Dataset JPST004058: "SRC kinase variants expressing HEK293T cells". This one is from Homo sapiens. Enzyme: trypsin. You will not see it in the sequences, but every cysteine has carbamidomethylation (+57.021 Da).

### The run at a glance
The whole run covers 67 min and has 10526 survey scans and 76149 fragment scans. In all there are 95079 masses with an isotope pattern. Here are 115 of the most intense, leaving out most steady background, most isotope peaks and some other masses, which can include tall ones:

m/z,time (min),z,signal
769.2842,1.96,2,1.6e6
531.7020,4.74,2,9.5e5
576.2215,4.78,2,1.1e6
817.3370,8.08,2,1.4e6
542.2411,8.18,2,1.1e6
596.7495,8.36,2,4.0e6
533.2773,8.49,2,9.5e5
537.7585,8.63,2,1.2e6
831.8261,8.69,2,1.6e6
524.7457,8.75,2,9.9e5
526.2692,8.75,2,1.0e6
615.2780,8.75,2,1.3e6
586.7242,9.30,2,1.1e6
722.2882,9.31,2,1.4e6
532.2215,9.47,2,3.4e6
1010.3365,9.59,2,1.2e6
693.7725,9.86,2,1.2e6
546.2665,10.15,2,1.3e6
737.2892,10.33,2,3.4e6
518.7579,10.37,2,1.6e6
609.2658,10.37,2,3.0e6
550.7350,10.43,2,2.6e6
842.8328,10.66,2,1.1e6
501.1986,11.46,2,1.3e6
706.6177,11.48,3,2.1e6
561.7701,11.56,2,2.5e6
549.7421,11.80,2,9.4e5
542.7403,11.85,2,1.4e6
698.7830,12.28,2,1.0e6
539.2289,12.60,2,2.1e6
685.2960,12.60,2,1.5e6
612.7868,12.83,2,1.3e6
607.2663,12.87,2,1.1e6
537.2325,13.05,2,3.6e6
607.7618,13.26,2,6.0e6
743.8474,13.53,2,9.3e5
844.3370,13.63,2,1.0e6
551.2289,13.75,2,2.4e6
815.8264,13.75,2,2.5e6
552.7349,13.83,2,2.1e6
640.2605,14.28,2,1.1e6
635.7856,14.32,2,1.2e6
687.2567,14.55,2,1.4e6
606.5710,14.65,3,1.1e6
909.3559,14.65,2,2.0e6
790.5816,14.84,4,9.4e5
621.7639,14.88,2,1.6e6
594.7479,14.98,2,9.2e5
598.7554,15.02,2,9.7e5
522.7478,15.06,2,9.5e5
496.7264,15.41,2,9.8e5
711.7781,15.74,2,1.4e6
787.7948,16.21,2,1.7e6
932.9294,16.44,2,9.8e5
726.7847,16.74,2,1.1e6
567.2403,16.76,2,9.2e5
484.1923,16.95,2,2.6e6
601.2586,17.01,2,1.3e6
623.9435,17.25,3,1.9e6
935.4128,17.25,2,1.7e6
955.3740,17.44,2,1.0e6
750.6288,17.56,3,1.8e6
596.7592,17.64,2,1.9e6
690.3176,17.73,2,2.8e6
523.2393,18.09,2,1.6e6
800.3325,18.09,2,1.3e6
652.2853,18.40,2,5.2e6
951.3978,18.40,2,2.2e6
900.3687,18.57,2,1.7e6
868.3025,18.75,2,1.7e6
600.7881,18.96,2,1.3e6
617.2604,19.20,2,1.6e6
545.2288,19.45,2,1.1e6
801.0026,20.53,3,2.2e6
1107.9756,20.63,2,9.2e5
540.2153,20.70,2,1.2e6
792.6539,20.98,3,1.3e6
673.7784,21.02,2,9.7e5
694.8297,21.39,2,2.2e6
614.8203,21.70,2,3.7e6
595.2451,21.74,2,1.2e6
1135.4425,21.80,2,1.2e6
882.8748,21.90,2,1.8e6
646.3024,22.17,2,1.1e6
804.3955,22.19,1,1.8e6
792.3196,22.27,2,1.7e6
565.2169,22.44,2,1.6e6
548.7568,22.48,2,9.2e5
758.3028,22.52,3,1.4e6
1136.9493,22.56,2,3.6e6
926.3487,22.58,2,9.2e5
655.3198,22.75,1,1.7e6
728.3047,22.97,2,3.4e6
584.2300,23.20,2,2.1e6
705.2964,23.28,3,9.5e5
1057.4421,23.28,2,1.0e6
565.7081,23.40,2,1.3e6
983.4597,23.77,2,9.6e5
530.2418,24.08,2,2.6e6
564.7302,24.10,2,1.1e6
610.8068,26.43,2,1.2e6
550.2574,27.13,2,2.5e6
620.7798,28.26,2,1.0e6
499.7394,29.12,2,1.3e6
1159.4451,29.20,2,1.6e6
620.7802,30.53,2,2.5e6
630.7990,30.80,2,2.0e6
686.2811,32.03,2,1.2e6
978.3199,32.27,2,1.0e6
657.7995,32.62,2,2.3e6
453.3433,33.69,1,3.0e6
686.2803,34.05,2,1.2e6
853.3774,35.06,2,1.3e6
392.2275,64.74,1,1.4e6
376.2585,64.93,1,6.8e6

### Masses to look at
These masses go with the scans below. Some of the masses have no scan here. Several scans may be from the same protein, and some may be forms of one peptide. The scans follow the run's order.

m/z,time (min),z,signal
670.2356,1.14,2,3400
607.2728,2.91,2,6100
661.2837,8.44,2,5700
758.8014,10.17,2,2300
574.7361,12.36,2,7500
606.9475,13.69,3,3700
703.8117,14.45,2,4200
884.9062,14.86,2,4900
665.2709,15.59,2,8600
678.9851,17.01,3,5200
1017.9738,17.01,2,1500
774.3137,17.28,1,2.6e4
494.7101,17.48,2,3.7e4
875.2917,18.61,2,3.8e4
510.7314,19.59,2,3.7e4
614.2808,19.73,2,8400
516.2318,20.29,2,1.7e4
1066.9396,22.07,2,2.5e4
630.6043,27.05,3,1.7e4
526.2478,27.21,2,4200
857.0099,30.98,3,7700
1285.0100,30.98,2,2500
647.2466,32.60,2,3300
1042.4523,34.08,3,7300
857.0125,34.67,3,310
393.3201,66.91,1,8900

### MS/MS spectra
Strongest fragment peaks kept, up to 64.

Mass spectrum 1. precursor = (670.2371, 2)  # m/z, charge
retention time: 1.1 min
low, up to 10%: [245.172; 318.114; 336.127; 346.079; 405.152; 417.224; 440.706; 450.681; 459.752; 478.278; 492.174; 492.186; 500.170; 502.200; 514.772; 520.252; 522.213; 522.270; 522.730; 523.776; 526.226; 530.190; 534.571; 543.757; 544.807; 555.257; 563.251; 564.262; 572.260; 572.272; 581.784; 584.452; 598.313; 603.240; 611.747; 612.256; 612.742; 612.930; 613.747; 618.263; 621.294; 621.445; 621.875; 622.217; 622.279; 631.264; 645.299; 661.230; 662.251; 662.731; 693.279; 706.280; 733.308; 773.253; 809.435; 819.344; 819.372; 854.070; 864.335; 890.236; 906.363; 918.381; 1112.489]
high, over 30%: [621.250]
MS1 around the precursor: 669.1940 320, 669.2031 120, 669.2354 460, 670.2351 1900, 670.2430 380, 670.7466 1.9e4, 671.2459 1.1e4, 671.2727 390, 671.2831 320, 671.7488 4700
Proposed peptide: S(+79.97)HSTY(+79.97)SSTPGR
Est. probability: 0.10
Next best: SHSTY(+79.97)SST(+79.97)PGR (confidence 0.10); SHSTY(+79.97)SS(+79.97)TPGR (confidence 0.05); SHSTY(+79.97)S(+79.97)STPGR (confidence 0.05); something else (confidence 0.70)
Protein: Nucleosome-remodeling factor subunit BPTF (BPTF, Q12830), if the peptide is right
Fragments explained for the leading candidate: 621.250 (precursor-H3PO4(2+)); 661.230 (precursor-H2O(2+))

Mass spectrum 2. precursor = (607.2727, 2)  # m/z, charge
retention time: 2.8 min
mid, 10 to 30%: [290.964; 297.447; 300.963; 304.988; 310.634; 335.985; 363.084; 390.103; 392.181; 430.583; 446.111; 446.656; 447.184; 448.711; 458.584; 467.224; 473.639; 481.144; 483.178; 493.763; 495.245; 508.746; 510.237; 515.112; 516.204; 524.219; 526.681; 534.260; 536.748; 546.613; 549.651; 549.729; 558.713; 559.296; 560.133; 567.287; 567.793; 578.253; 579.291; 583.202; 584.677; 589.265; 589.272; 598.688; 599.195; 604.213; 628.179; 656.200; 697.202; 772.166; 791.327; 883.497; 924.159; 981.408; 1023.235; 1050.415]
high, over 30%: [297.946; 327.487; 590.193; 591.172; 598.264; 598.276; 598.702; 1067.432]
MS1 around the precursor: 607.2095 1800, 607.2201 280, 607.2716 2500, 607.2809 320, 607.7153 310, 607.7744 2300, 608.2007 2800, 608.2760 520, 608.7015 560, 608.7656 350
Proposed peptide: REHGVY(+79.97)ASSK
Est. probability: 0.85
Next best: something else (confidence 0.15)
Protein: Pre-mRNA-splicing factor ATP-dependent RNA helicase PRP16 (DHX38, Q92620)
Peaks accounted for: 791.327 (y7); 579.291 (b5); 447.184 (b7(2+)); 1067.432 (b9); 1050.415 (b9-NH3); 598.264 (precursor-H2O(2+))

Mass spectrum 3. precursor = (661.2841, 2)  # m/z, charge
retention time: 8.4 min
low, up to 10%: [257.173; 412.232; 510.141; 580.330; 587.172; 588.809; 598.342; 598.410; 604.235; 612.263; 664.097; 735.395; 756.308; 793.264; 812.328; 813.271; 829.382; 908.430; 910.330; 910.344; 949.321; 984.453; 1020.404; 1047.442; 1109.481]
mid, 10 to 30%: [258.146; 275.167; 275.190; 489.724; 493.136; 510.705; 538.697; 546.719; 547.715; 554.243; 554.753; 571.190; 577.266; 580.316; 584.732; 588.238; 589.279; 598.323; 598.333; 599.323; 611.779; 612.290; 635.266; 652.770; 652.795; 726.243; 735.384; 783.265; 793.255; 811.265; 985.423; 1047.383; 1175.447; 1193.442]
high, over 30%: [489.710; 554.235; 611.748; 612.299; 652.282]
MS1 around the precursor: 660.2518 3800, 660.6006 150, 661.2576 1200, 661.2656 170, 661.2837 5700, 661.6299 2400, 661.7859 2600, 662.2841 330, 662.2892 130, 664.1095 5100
Proposed peptide: VDEY(+79.97)HSVHQK
Est. probability: 0.99
Next best: none
Protein: BBSome complex member BBS2 (BBS2, Q9BXC9)
Peaks accounted for: 275.167 (y2); 412.232 (y3); 598.333 (y5); 735.395 (y6); 489.710 (y7(2+)); 554.235 (y8(2+)); 611.748 (y9(2+)); 587.172 (b4); 811.265 (b6); 910.330 (b7); 1047.383 (b8); 1175.447 (b9); 588.238 (b9(2+)); 258.146 (y2-NH3); 580.316 (y5-H2O); 793.255 (b6-H2O); 783.265 (a6); 612.290 (precursor-H3PO4(2+)); 652.282 (precursor-H2O(2+)); 652.770 (precursor-NH3(2+)); 510.141 (int. EY(+79.97)H)

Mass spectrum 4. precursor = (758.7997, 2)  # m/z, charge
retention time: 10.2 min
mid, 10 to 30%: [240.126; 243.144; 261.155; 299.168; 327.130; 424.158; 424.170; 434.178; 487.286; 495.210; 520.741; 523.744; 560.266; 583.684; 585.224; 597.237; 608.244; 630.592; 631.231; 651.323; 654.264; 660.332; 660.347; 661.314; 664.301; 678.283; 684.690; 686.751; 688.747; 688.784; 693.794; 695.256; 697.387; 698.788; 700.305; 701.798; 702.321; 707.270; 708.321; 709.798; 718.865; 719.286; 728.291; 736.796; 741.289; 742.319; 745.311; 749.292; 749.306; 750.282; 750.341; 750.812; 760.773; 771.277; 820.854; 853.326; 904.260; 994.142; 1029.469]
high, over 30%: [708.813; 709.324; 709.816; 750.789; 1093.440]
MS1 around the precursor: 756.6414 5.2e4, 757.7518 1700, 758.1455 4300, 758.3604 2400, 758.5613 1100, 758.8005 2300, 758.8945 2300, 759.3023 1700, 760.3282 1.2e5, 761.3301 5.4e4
Proposed peptide: KQS(+79.97)PGSGGCDMANK
Est. probability: 0.60
Next best: something else (confidence 0.40)
Protein: KATNB1-like protein 1 (KATNBL1, Q9H079), if the peptide is right
Peaks accounted for: 261.155 (y2); 1093.440 (y11); 424.158 (b3); 243.144 (y2-H2O); 709.816 (precursor-H3PO4(2+)); 750.282 (precursor-NH3(2+))

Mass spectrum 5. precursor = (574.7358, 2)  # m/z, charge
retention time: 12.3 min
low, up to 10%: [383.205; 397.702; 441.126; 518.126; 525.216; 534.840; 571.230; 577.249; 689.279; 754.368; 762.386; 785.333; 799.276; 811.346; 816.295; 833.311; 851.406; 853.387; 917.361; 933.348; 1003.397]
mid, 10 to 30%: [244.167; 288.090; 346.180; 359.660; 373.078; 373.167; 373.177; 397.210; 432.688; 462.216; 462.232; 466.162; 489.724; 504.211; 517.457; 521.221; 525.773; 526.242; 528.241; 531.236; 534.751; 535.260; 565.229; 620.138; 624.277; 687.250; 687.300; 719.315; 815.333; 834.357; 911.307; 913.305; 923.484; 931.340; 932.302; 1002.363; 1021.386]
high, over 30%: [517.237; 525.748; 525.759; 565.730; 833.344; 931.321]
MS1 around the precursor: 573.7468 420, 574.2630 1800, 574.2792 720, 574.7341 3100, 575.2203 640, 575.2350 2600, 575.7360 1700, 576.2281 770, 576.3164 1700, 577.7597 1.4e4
Proposed peptide: T(+79.97)RSFDEDAK
Est. probability: 0.80
Next best: TRS(+79.97)FDEDAK (confidence 0.15)
Protein: Chromatin-remodeling ATPase INO80 (INO80, Q9ULG1)
Fragments explained for the leading candidate: 462.216 (y4); 577.249 (y5); 811.346 (y7); 687.250 (b5); 816.295 (b6); 931.321 (b7); 466.162 (b7(2+)); 1002.363 (b8); 799.276 (b6-NH3); 359.660 (b6-H3PO4(2+)); 833.344 (b7-H3PO4); 913.305 (b7-H2O); 525.748 (precursor-H3PO4(2+)); 565.730 (precursor-H2O(2+))

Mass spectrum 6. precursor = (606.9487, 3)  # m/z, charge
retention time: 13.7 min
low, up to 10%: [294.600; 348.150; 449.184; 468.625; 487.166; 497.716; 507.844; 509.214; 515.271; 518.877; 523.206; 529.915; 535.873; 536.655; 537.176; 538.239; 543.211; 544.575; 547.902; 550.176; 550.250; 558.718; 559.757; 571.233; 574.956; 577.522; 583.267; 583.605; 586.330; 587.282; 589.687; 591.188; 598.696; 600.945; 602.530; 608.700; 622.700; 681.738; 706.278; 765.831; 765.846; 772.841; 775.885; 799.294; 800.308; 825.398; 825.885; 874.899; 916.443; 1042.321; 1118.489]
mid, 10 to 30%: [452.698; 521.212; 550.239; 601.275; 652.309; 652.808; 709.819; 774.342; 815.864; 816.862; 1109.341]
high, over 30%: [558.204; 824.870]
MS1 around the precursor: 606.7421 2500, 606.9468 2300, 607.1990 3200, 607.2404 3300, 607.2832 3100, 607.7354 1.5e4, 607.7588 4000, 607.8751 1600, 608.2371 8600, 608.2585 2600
Proposed peptide: AVTEDGKVDY(+79.97)RTEQK
Est. probability: 0.99
Next best: none
Protein: Pre-mRNA-splicing factor ATP-dependent RNA helicase PRP16 (DHX38, Q92620)
Peaks accounted for: 452.698 (y6(2+)); 1118.489 (y8); 559.757 (y8(2+)); 652.309 (y10(2+)); 709.819 (y11(2+)); 774.342 (y12(2+)); 824.870 (y13(2+)); 550.250 (y13(3+)); 583.267 (y14(3+)); 772.841 (b13(2+)); 765.831 (y12-NH3(2+)); 815.864 (y13-H2O(2+)); 571.233 (b10-NH3(2+)); 600.945 (precursor-H2O(3+)); 601.275 (precursor-NH3(3+)); 583.605 (y14(3+) M+1); 652.808 (y10(2+) M+1)

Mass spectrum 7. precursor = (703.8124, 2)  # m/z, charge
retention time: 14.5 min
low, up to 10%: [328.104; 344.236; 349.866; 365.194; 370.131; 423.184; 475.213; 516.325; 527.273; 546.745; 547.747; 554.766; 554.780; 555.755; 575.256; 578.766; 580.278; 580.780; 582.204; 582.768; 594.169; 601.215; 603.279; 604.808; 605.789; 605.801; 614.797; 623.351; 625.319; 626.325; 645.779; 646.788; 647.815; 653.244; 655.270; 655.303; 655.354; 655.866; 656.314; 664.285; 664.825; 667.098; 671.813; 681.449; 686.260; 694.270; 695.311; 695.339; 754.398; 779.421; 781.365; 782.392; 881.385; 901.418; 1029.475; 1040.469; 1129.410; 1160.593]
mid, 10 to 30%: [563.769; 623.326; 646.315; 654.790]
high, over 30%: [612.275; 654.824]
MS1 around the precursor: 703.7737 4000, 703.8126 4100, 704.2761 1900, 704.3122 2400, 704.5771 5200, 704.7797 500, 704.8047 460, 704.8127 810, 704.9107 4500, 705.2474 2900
Proposed peptide: LS(+79.97)PQM(+15.99)QVHQDK
Est. probability: 0.99
Next best: none
Protein: Nucleosome-remodeling factor subunit BPTF (BPTF, Q12830)
Peaks accounted for: 626.325 (y5); 901.418 (y7); 1029.475 (y8); 563.769 (y9(2+)); 653.244 (b5); 554.766 (y9-H2O(2+)); 782.392 (b7-H3PO4); 654.824 (precursor-H3PO4(2+)); 671.813 (precursor-CH4SO(2+)); 365.194 (int. QVH)

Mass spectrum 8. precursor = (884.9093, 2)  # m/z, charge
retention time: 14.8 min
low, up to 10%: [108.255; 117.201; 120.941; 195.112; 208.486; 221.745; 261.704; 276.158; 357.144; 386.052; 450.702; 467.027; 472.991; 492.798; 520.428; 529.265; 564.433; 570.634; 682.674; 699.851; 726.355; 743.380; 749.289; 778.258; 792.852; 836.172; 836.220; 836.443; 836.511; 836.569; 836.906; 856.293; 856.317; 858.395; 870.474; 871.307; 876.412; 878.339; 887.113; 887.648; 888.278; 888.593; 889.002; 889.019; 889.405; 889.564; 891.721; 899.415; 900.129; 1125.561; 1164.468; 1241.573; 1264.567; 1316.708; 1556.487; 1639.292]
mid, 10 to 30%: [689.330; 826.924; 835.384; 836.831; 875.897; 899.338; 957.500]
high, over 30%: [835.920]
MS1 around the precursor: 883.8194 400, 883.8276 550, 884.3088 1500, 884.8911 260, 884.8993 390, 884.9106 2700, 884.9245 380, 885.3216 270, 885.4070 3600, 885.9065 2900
Proposed peptide: KGDIDNVKSPEET(+79.97)EK
Est. probability: 0.60
Next best: KGDIDNVKS(+79.97)PEETEK (confidence 0.30)
Protein: Nucleosome-remodeling factor subunit BPTF (BPTF, Q12830)
Fragments explained for the leading candidate: 276.158 (y2); 899.338 (y7); 529.265 (b5); 870.474 (b8); 957.500 (b9); 835.920 (precursor-H3PO4(2+)); 875.897 (precursor-H2O(2+)); 876.412 (precursor-NH3(2+))

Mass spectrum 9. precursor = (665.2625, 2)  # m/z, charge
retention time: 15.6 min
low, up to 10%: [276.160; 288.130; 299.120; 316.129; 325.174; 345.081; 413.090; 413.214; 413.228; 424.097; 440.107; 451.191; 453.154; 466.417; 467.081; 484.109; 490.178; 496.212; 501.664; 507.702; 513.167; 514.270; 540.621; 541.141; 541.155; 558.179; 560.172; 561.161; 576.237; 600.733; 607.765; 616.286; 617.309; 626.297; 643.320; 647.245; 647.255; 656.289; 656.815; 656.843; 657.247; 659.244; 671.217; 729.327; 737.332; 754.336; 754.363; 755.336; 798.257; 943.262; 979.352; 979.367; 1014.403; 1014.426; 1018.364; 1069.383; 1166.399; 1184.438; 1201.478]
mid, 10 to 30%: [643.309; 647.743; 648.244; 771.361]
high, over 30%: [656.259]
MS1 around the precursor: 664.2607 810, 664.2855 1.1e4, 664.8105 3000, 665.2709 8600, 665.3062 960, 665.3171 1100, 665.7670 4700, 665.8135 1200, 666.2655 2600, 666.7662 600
Proposed peptide: EWY(+79.97)QETHEK
Est. probability: 0.99
Next best: none
Protein: Microtubule-associated protein 1B (MAP1B, P46821)
Peaks accounted for: 276.160 (y2); 413.214 (y3); 514.270 (y4); 643.309 (y5); 771.361 (y6); 1014.403 (y7); 507.702 (y7(2+)); 600.733 (y8(2+)); 316.129 (b2); 754.336 (y6-NH3); 541.155 (b3-H2O); 798.257 (b5-H2O); 1166.399 (b8-NH3); 288.130 (a2); 656.259 (precursor-H2O(2+)); 558.179 (int. WY(+79.97)Q)

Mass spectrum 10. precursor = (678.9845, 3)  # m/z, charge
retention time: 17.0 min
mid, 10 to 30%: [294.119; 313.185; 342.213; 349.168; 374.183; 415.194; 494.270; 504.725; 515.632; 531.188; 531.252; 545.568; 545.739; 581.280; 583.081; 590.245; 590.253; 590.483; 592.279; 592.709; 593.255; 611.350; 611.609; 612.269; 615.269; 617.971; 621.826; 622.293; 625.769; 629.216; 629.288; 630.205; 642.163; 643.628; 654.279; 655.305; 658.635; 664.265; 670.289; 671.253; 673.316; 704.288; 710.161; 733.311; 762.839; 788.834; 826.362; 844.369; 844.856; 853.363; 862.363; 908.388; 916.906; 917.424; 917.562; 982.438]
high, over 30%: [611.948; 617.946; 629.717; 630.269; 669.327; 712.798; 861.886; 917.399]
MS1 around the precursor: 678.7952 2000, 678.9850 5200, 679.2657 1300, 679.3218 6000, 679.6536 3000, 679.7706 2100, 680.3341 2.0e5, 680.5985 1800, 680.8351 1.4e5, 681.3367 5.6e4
Proposed peptide: ALQAQVQY(+79.97)QQQHEQQK
Est. probability: 0.90
Next best: none
Protein: Spindle assembly abnormal protein 6 homolog (SASS6, Q6UVJ0)
Peaks accounted for: 669.327 (y5); 712.798 (y10(2+)); 826.362 (y12(2+)); 861.886 (y13(2+)); 655.305 (y15(3+)); 313.185 (b3); 611.350 (b6); 982.438 (b8); 704.288 (y10-NH3(2+)); 853.363 (y13-NH3(2+)); 916.906 (y14-H2O(2+)); 917.399 (y14-NH3(2+)); 494.270 (b5-H2O)

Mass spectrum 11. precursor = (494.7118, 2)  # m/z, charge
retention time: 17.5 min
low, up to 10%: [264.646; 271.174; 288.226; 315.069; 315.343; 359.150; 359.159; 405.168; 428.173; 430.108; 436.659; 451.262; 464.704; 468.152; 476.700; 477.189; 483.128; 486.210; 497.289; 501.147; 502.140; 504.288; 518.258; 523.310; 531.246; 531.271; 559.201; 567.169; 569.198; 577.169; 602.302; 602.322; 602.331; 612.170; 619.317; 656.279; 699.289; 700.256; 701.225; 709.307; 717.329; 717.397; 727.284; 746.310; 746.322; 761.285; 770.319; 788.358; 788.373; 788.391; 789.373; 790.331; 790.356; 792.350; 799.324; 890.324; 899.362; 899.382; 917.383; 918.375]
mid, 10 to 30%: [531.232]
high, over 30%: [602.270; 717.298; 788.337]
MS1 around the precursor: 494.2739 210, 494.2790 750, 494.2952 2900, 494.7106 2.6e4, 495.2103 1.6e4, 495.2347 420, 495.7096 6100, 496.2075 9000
Proposed peptide: AEADAY(+79.97)IR
Est. probability: 0.99
Next best: none
Protein: Microtubule-associated protein 1B (MAP1B, P46821)
Peaks accounted for: 531.232 (y3); 602.270 (y4); 717.298 (y5); 359.150 (y5(2+)); 788.337 (y6); 917.383 (y7); 701.225 (b6); 271.174 (y2-NH3); 699.289 (y5-H2O); 770.319 (y6-H2O); 899.362 (y7-H2O)

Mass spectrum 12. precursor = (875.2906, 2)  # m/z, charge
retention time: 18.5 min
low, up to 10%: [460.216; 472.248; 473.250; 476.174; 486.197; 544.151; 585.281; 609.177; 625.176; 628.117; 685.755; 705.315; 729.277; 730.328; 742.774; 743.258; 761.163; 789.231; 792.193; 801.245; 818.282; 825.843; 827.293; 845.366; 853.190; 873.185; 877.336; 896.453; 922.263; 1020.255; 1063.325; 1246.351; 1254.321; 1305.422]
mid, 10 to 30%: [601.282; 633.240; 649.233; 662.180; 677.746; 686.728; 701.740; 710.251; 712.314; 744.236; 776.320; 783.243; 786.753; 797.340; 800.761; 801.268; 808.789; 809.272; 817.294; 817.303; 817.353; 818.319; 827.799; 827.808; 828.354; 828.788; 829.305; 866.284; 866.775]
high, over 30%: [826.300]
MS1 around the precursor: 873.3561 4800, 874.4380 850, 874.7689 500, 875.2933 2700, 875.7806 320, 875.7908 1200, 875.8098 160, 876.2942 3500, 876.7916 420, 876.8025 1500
Proposed peptide: STWEEEDS(+79.97)GY(+79.97)GSSR
Est. probability: 0.40
Next best: STWEEEDS(+79.97)GYGS(+79.97)SR (confidence 0.20); STWEEEDS(+79.97)GYGSS(+79.97)R (confidence 0.15); something else (confidence 0.25)
Protein: Pre-mRNA-splicing factor ATP-dependent RNA helicase PRP16 (DHX38, Q92620), if the peptide is right
Fragments explained for the leading candidate: 649.233 (y5); 1246.351 (y10); 633.240 (b5); 877.336 (b7); 486.197 (b4-H2O); 826.300 (precursor-H3PO4(2+)); 866.284 (precursor-H2O(2+)); 866.775 (precursor-NH3(2+))

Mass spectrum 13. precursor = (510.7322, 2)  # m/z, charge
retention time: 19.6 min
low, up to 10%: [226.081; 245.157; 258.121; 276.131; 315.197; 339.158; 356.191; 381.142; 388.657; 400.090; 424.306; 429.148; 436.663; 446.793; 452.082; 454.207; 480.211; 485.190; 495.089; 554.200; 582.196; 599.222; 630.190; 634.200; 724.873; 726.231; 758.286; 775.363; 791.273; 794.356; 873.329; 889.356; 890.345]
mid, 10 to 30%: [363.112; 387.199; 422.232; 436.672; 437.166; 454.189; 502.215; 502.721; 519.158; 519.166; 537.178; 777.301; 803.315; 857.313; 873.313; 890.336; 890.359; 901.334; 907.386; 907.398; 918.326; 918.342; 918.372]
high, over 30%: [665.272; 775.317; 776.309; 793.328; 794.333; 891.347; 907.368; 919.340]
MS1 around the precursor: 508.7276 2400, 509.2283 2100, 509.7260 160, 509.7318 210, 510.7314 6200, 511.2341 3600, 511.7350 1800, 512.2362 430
Proposed peptide: LNQY(+79.97)FQK
Est. probability: 0.98
Next best: none
Protein: ATP-dependent RNA helicase A (DHX9, Q08211)
Peaks accounted for: 665.272 (y4); 793.328 (y5); 907.368 (y6); 454.189 (y6(2+)); 356.191 (b3); 599.222 (b4); 776.309 (y5-NH3); 388.657 (y5-NH3(2+)); 890.345 (y6-NH3); 582.196 (b4-NH3); 857.313 (b6-NH3); 502.215 (precursor-NH3(2+)); 519.166 (int. QY(+79.97)F); 502.721 (precursor-NH3(2+) M+1); 794.333 (y5 M+1)

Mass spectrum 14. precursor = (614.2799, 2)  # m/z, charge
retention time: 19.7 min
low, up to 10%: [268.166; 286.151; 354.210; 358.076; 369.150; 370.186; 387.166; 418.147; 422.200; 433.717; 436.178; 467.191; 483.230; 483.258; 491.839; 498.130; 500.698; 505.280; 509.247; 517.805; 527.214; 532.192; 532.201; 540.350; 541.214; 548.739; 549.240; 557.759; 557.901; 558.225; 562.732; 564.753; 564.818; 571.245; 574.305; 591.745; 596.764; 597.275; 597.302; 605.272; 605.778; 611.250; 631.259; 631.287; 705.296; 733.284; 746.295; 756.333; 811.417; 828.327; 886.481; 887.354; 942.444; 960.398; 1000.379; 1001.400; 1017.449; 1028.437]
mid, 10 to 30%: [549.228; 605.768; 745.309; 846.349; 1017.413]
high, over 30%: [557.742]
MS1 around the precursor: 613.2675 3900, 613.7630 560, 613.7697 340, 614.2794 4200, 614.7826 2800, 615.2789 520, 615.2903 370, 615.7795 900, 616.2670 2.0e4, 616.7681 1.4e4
Proposed peptide: LPGNTNVNY(+79.97)R
Est. probability: 0.99
Next best: none
Protein: Nucleosome-remodeling factor subunit BPTF (BPTF, Q12830)
Peaks accounted for: 418.147 (y2); 532.192 (y3); 631.259 (y4); 745.309 (y5); 846.349 (y6); 960.398 (y7); 1017.413 (y8); 557.742 (y9(2+)); 268.166 (b3); 483.258 (b5); 597.302 (b6); 828.327 (y6-H2O); 1000.379 (y8-NH3); 500.698 (y8-NH3(2+)); 548.739 (y9-H2O(2+)); 549.228 (y9-NH3(2+)); 605.272 (precursor-H2O(2+)); 605.768 (precursor-NH3(2+)); 387.166 (int. GNTN)

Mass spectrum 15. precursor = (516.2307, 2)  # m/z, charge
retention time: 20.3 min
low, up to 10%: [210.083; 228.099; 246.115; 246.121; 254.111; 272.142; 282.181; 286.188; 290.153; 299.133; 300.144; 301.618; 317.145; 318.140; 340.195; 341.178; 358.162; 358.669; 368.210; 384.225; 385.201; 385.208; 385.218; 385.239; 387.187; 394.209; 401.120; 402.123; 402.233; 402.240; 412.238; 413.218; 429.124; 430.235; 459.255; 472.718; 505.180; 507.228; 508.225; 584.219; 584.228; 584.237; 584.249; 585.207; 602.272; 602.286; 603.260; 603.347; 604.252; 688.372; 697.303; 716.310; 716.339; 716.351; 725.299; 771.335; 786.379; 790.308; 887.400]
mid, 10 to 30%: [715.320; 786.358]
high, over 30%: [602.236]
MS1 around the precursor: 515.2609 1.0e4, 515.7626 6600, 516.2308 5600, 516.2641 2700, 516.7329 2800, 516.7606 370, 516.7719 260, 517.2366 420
Proposed peptide: SGTALPSY(+79.97)R
Est. probability: 0.99
Next best: none
Protein: Nucleosome-remodeling factor subunit BPTF (BPTF, Q12830)
Peaks accounted for: 505.180 (y3); 602.236 (y4); 301.618 (y4(2+)); 715.320 (y5); 358.162 (y5(2+)); 786.358 (y6); 887.400 (y7); 472.718 (y8(2+)); 317.145 (b4); 430.235 (b5); 401.120 (y2-NH3); 584.219 (y4-H2O); 585.207 (y4-NH3); 697.303 (y5-H2O); 228.099 (b3-H2O); 299.133 (b4-H2O); 402.233 (a5); 507.228 (precursor-H2O(2+)); 282.181 (int. ALP)

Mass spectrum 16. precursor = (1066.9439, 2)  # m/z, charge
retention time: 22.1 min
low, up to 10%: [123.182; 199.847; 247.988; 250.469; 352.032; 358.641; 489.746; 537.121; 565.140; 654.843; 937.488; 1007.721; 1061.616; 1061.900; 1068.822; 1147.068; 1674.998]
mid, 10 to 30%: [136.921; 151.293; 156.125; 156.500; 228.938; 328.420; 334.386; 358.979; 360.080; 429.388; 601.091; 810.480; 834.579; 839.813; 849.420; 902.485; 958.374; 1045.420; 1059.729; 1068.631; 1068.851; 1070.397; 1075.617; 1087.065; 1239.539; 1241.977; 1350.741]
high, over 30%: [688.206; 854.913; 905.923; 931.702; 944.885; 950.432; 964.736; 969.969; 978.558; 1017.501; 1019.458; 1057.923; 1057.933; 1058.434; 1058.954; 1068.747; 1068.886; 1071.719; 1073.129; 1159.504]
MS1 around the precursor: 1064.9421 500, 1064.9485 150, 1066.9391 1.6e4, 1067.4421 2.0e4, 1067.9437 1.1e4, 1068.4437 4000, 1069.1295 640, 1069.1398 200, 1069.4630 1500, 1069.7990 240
Proposed peptide: no reliable match

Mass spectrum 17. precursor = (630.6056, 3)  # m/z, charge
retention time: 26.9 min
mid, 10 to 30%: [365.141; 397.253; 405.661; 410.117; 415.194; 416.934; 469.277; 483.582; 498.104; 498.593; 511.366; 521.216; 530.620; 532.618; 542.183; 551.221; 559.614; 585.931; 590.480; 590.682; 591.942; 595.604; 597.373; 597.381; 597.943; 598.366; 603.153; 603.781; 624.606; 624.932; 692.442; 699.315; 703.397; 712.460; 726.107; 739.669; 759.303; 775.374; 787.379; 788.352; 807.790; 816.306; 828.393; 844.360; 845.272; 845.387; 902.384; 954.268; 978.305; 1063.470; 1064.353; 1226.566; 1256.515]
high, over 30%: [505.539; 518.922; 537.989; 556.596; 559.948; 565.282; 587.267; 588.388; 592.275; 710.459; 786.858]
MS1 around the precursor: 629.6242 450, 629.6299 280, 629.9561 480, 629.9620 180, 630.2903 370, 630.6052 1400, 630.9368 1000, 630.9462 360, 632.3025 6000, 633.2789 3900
Proposed peptide: SDDSKSS(+79.97)S(+79.97)PELVTHLK
Est. probability: 0.40
Next best: SDDSKS(+79.97)SS(+79.97)PELVTHLK (confidence 0.25); SDDS(+79.97)KSSS(+79.97)PELVTHLK (confidence 0.10); SDDSKS(+79.97)S(+79.97)SPELVTHLK (confidence 0.05); something else (confidence 0.20)
Protein: Rho GTPase-activating protein 1 (ARHGAP1, Q07960), if the peptide is right
Fragments explained for the leading candidate: 397.253 (y3); 597.373 (y5); 710.459 (y6); 786.858 (y13(2+)); 844.360 (y14(2+)); 954.268 (b8); 590.682 (b10(2+)); 692.442 (y6-H2O); 597.943 (precursor-H3PO4(3+)); 624.606 (precursor-H2O(3+)); 624.932 (precursor-NH3(3+))

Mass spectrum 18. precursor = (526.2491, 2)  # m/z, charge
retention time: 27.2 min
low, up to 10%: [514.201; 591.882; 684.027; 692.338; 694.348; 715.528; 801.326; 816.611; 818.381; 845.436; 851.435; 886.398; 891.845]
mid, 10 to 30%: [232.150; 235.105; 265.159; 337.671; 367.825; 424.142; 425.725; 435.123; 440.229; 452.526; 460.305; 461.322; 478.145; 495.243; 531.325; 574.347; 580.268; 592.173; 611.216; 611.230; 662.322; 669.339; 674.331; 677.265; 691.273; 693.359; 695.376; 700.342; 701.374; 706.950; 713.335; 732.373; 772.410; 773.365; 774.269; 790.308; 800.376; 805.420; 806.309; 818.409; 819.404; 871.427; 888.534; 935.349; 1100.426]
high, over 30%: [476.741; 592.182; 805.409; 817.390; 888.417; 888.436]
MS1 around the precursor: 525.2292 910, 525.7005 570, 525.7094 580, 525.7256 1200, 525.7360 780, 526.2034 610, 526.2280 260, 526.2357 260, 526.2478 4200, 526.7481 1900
Proposed peptide: YAY(+79.97)NISLK
Est. probability: 0.99
Next best: none
Protein: Translation initiation factor eIF2B subunit epsilon (EIF2B5, Q13144)
Peaks accounted for: 460.305 (y4); 574.347 (y5); 817.390 (y6); 888.417 (y7); 235.105 (b2); 478.145 (b3); 592.182 (b4); 774.269 (b6-H2O)

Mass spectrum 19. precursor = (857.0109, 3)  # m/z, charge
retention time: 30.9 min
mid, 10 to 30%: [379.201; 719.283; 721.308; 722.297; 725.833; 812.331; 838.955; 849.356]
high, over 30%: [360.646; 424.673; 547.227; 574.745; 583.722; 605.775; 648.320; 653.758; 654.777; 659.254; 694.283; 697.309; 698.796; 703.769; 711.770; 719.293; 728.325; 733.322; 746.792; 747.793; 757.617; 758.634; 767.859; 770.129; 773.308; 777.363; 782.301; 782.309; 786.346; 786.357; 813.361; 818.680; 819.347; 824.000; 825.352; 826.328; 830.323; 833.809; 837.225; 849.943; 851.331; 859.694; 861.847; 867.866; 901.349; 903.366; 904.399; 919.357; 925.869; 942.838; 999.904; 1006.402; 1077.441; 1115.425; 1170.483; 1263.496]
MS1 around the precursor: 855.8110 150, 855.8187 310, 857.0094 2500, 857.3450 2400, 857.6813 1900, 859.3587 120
Proposed peptide: TATCHSSSS(+79.97)PPIDAASAEPY(+79.97)GFR
Est. probability: 0.35
Next best: T(+79.97)ATCHSSSSPPIDAASAEPY(+79.97)GFR (confidence 0.15); TATCHSSS(+79.97)SPPIDAASAEPY(+79.97)GFR (confidence 0.15); TATCHS(+79.97)SSSPPIDAASAEPY(+79.97)GFR (confidence 0.10); something else (confidence 0.25)
Protein: Microtubule-associated protein 1B (MAP1B, P46821), if the peptide is right
Fragments explained for the leading candidate: 719.293 (y5); 424.673 (y6(2+)); 919.357 (y7); 1006.402 (y8); 1077.441 (y9); 574.745 (y10(2+)); 1263.496 (y11); 999.904 (y18(2+)); 653.758 (b12(2+)); 746.792 (b14(2+)); 782.309 (b15(2+)); 925.869 (b18(2+)); 830.323 (y6-H2O); 728.325 (y13-H2O(2+)); 901.349 (b9-H3PO4); 733.322 (b15-H3PO4(2+)); 773.308 (b15-H2O(2+)); 1115.425 (b21-H2O(2+)); 851.331 (precursor-NH3(3+))

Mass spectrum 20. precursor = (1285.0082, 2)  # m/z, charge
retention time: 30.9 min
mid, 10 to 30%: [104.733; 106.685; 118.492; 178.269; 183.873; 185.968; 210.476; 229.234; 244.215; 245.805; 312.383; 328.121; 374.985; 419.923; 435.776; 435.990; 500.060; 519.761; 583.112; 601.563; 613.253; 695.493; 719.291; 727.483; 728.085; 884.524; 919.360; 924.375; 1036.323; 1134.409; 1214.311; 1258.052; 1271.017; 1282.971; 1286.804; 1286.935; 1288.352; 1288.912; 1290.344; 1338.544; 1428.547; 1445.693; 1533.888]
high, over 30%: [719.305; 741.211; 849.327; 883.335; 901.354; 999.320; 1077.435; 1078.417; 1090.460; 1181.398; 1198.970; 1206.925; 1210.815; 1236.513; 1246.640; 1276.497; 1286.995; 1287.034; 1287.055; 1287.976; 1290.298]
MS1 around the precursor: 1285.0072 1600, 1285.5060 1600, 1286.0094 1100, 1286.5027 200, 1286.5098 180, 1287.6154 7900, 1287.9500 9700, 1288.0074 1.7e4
Proposed peptide: TATCHS(+79.97)SSSPPIDAASAEPY(+79.97)GFR
Est. probability: 0.15
Next best: TATCHSSSS(+79.97)PPIDAASAEPY(+79.97)GFR (confidence 0.10); T(+79.97)ATCHSSSSPPIDAASAEPY(+79.97)GFR (confidence 0.10); TATCHSSS(+79.97)SPPIDAASAEPY(+79.97)GFR (confidence 0.10); something else (confidence 0.55)
Protein: Microtubule-associated protein 1B (MAP1B, P46821), if the peptide is right
Fragments explained for the leading candidate: 719.291 (y5); 919.360 (y7); 1077.435 (y9); 1198.970 (y21(2+)); 999.320 (b9); 901.354 (b9-H3PO4); 1276.497 (precursor-NH3(2+))

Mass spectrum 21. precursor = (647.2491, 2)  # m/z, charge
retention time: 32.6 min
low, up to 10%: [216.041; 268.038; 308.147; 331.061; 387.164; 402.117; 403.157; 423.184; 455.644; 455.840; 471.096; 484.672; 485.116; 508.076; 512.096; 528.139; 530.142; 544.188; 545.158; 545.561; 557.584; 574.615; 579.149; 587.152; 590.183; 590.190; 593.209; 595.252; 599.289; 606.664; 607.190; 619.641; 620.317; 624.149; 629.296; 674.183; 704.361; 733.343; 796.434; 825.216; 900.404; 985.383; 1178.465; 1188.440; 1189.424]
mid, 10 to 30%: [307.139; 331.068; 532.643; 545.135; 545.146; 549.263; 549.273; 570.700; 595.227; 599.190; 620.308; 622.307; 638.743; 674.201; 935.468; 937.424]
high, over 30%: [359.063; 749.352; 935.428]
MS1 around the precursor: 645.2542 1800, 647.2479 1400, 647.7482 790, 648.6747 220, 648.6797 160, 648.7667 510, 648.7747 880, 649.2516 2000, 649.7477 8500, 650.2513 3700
Proposed peptide: DY(+79.97)WEAELCK
Est. probability: 0.99
Next best: none
Protein: Nucleosome-remodeling factor subunit BPTF (BPTF, Q12830)
Peaks accounted for: 307.139 (y2); 549.273 (y4); 620.308 (y5); 749.352 (y6); 935.428 (y7); 1178.465 (y8); 359.063 (b2); 545.146 (b3); 674.183 (b4); 331.068 (a2); 638.743 (precursor-NH3(2+)); 387.164 (int. WEA); 216.041 (imm(Y(ph)))

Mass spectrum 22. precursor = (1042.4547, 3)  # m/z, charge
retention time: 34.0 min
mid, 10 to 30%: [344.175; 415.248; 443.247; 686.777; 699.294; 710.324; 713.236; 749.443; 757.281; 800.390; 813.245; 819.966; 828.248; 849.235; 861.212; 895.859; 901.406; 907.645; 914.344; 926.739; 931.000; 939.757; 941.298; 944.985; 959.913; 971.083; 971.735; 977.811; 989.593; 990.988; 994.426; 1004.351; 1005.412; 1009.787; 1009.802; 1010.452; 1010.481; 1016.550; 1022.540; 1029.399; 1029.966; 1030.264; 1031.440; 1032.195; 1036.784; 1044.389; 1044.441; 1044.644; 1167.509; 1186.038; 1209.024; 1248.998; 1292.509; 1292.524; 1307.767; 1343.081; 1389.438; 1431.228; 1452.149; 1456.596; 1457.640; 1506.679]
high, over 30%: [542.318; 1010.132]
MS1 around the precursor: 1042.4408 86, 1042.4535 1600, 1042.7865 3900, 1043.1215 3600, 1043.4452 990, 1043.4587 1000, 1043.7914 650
Proposed peptide: TLEVVSPSQSVTGSAGHTPYY(+79.97)QS(+79.97)PTDEK
Est. probability: 0.25
Next best: TLEVVSPSQSVTGSAGHTPYYQS(+79.97)PT(+79.97)DEK (confidence 0.05); TLEVVSPSQSVTGSAGHT(+79.97)PYYQS(+79.97)PTDEK (confidence 0.05); TLEVVSPSQSVTGSAGHTPY(+79.97)Y(+79.97)QSPTDEK (confidence 0.05); something else (confidence 0.60)
Protein: Microtubule-associated protein 1B (MAP1B, P46821), if the peptide is right
Fragments explained for the leading candidate: 1248.998 (y22(2+)); 1292.524 (y23(2+)); 344.175 (b3); 443.247 (b4); 542.318 (b5); 1029.399 (y8-H3PO4); 990.988 (b20-H2O(2+)); 1009.787 (precursor-H3PO4(3+)); 1036.784 (precursor-NH3(3+))

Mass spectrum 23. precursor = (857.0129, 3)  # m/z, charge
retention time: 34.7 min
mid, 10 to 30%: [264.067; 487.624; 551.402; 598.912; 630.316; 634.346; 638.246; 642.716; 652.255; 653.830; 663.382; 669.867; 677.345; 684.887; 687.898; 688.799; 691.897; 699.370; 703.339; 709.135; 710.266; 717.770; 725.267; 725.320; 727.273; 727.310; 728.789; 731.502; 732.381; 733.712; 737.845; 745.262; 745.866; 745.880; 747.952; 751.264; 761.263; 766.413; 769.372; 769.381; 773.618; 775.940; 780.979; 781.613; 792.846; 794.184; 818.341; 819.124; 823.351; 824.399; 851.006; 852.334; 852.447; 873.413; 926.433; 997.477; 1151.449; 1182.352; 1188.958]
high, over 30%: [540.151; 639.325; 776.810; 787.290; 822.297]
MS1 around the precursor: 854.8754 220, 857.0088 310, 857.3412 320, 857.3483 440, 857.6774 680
Proposed peptide: TATCHS(+79.97)SSS(+79.97)PPIDAASAEPYGFR
Est. probability: 0.15
Next best: TATCHSS(+79.97)SS(+79.97)PPIDAASAEPYGFR (confidence 0.10); T(+79.97)ATCHSSSS(+79.97)PPIDAASAEPYGFR (confidence 0.10); TATCHSSS(+79.97)S(+79.97)PPIDAASAEPYGFR (confidence 0.10); something else (confidence 0.55)
Protein: Microtubule-associated protein 1B (MAP1B, P46821), if the peptide is right
Fragments explained for the leading candidate: 639.325 (y5); 926.433 (y8); 997.477 (y9); 745.866 (y14(2+)); 540.151 (b9(2+)); 751.264 (b13(2+)); 822.297 (b15(2+)); 727.273 (b7-H3PO4); 852.334 (b17-H3PO4(2+)); 1188.958 (b22-H2O(2+)); 851.006 (precursor-H2O(3+))

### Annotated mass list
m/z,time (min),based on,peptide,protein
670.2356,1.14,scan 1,S(+79.97)HSTY(+79.97)SSTPGR (only a guess),"BPTF, if the peptide is right"
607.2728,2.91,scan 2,REHGVY(+79.97)ASSK,DHX38
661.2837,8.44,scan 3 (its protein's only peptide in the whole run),VDEY(+79.97)HSVHQK,BBS2 (rests on one peptide)
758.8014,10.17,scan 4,KQS(+79.97)PGSGGCDMANK (uncertain),"KATNBL1, if the peptide is right"
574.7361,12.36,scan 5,T(+79.97)RSFDEDAK (site uncertain),INO80
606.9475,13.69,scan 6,AVTEDGKVDY(+79.97)RTEQK,DHX38
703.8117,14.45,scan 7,LS(+79.97)PQM(+15.99)QVHQDK,BPTF
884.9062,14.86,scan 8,KGDIDNVKSPEET(+79.97)EK (site uncertain),BPTF
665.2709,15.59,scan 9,EWY(+79.97)QETHEK,MAP1B
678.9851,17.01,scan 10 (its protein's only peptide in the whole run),ALQAQVQY(+79.97)QQQHEQQK,SASS6 (rests on one peptide)
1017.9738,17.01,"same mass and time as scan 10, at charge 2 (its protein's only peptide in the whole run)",ALQAQVQY(+79.97)QQQHEQQK,SASS6 (rests on one peptide)
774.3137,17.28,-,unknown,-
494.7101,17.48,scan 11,AEADAY(+79.97)IR,MAP1B
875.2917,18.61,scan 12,STWEEEDS(+79.97)GY(+79.97)GSSR (only a guess),"DHX38, if the peptide is right"
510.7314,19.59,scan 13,LNQY(+79.97)FQK,DHX9
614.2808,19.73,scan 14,LPGNTNVNY(+79.97)R,BPTF
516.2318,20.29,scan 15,SGTALPSY(+79.97)R,BPTF
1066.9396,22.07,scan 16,unknown,-
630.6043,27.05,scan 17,SDDSKSS(+79.97)S(+79.97)PELVTHLK (only a guess),"ARHGAP1, if the peptide is right"
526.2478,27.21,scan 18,YAY(+79.97)NISLK,EIF2B5
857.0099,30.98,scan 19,TATCHSSSS(+79.97)PPIDAASAEPY(+79.97)GFR (only a guess),"MAP1B, if the peptide is right"
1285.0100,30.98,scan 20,TATCHS(+79.97)SSSPPIDAASAEPY(+79.97)GFR (only a guess),"MAP1B, if the peptide is right"
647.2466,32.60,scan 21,DY(+79.97)WEAELCK,BPTF
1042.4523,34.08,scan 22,TLEVVSPSQSVTGSAGHTPYY(+79.97)QS(+79.97)PTDEK (only a guess),"MAP1B, if the peptide is right"
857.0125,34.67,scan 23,TATCHS(+79.97)SSS(+79.97)PPIDAASAEPYGFR (only a guess),"MAP1B, if the peptide is right"
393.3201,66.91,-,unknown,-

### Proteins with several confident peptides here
- Scans 2 and 6: 2 peptides of Pre-mRNA-splicing factor ATP-dependent RNA helicase PRP16 (DHX38, Q92620). These scans cover residues 140-149 and 490-504 of its 1227 residues. Scan 12 may belong here too.
- Scans 7, 8, 14, 15 and 21: 5 peptides of Nucleosome-remodeling factor subunit BPTF (BPTF, Q12830). These scans cover residues 510-518, 564-578, 1049-1058, 1827-1835 and 2369-2379 of its 3046 residues. Scan 1 may belong here too.
- Scans 9 and 11: 2 peptides of Microtubule-associated protein 1B (MAP1B, P46821). These scans cover residues 980-987 and 2431-2439 of its 2468 residues. Scans 19, 20, 22 and 23 may belong here too.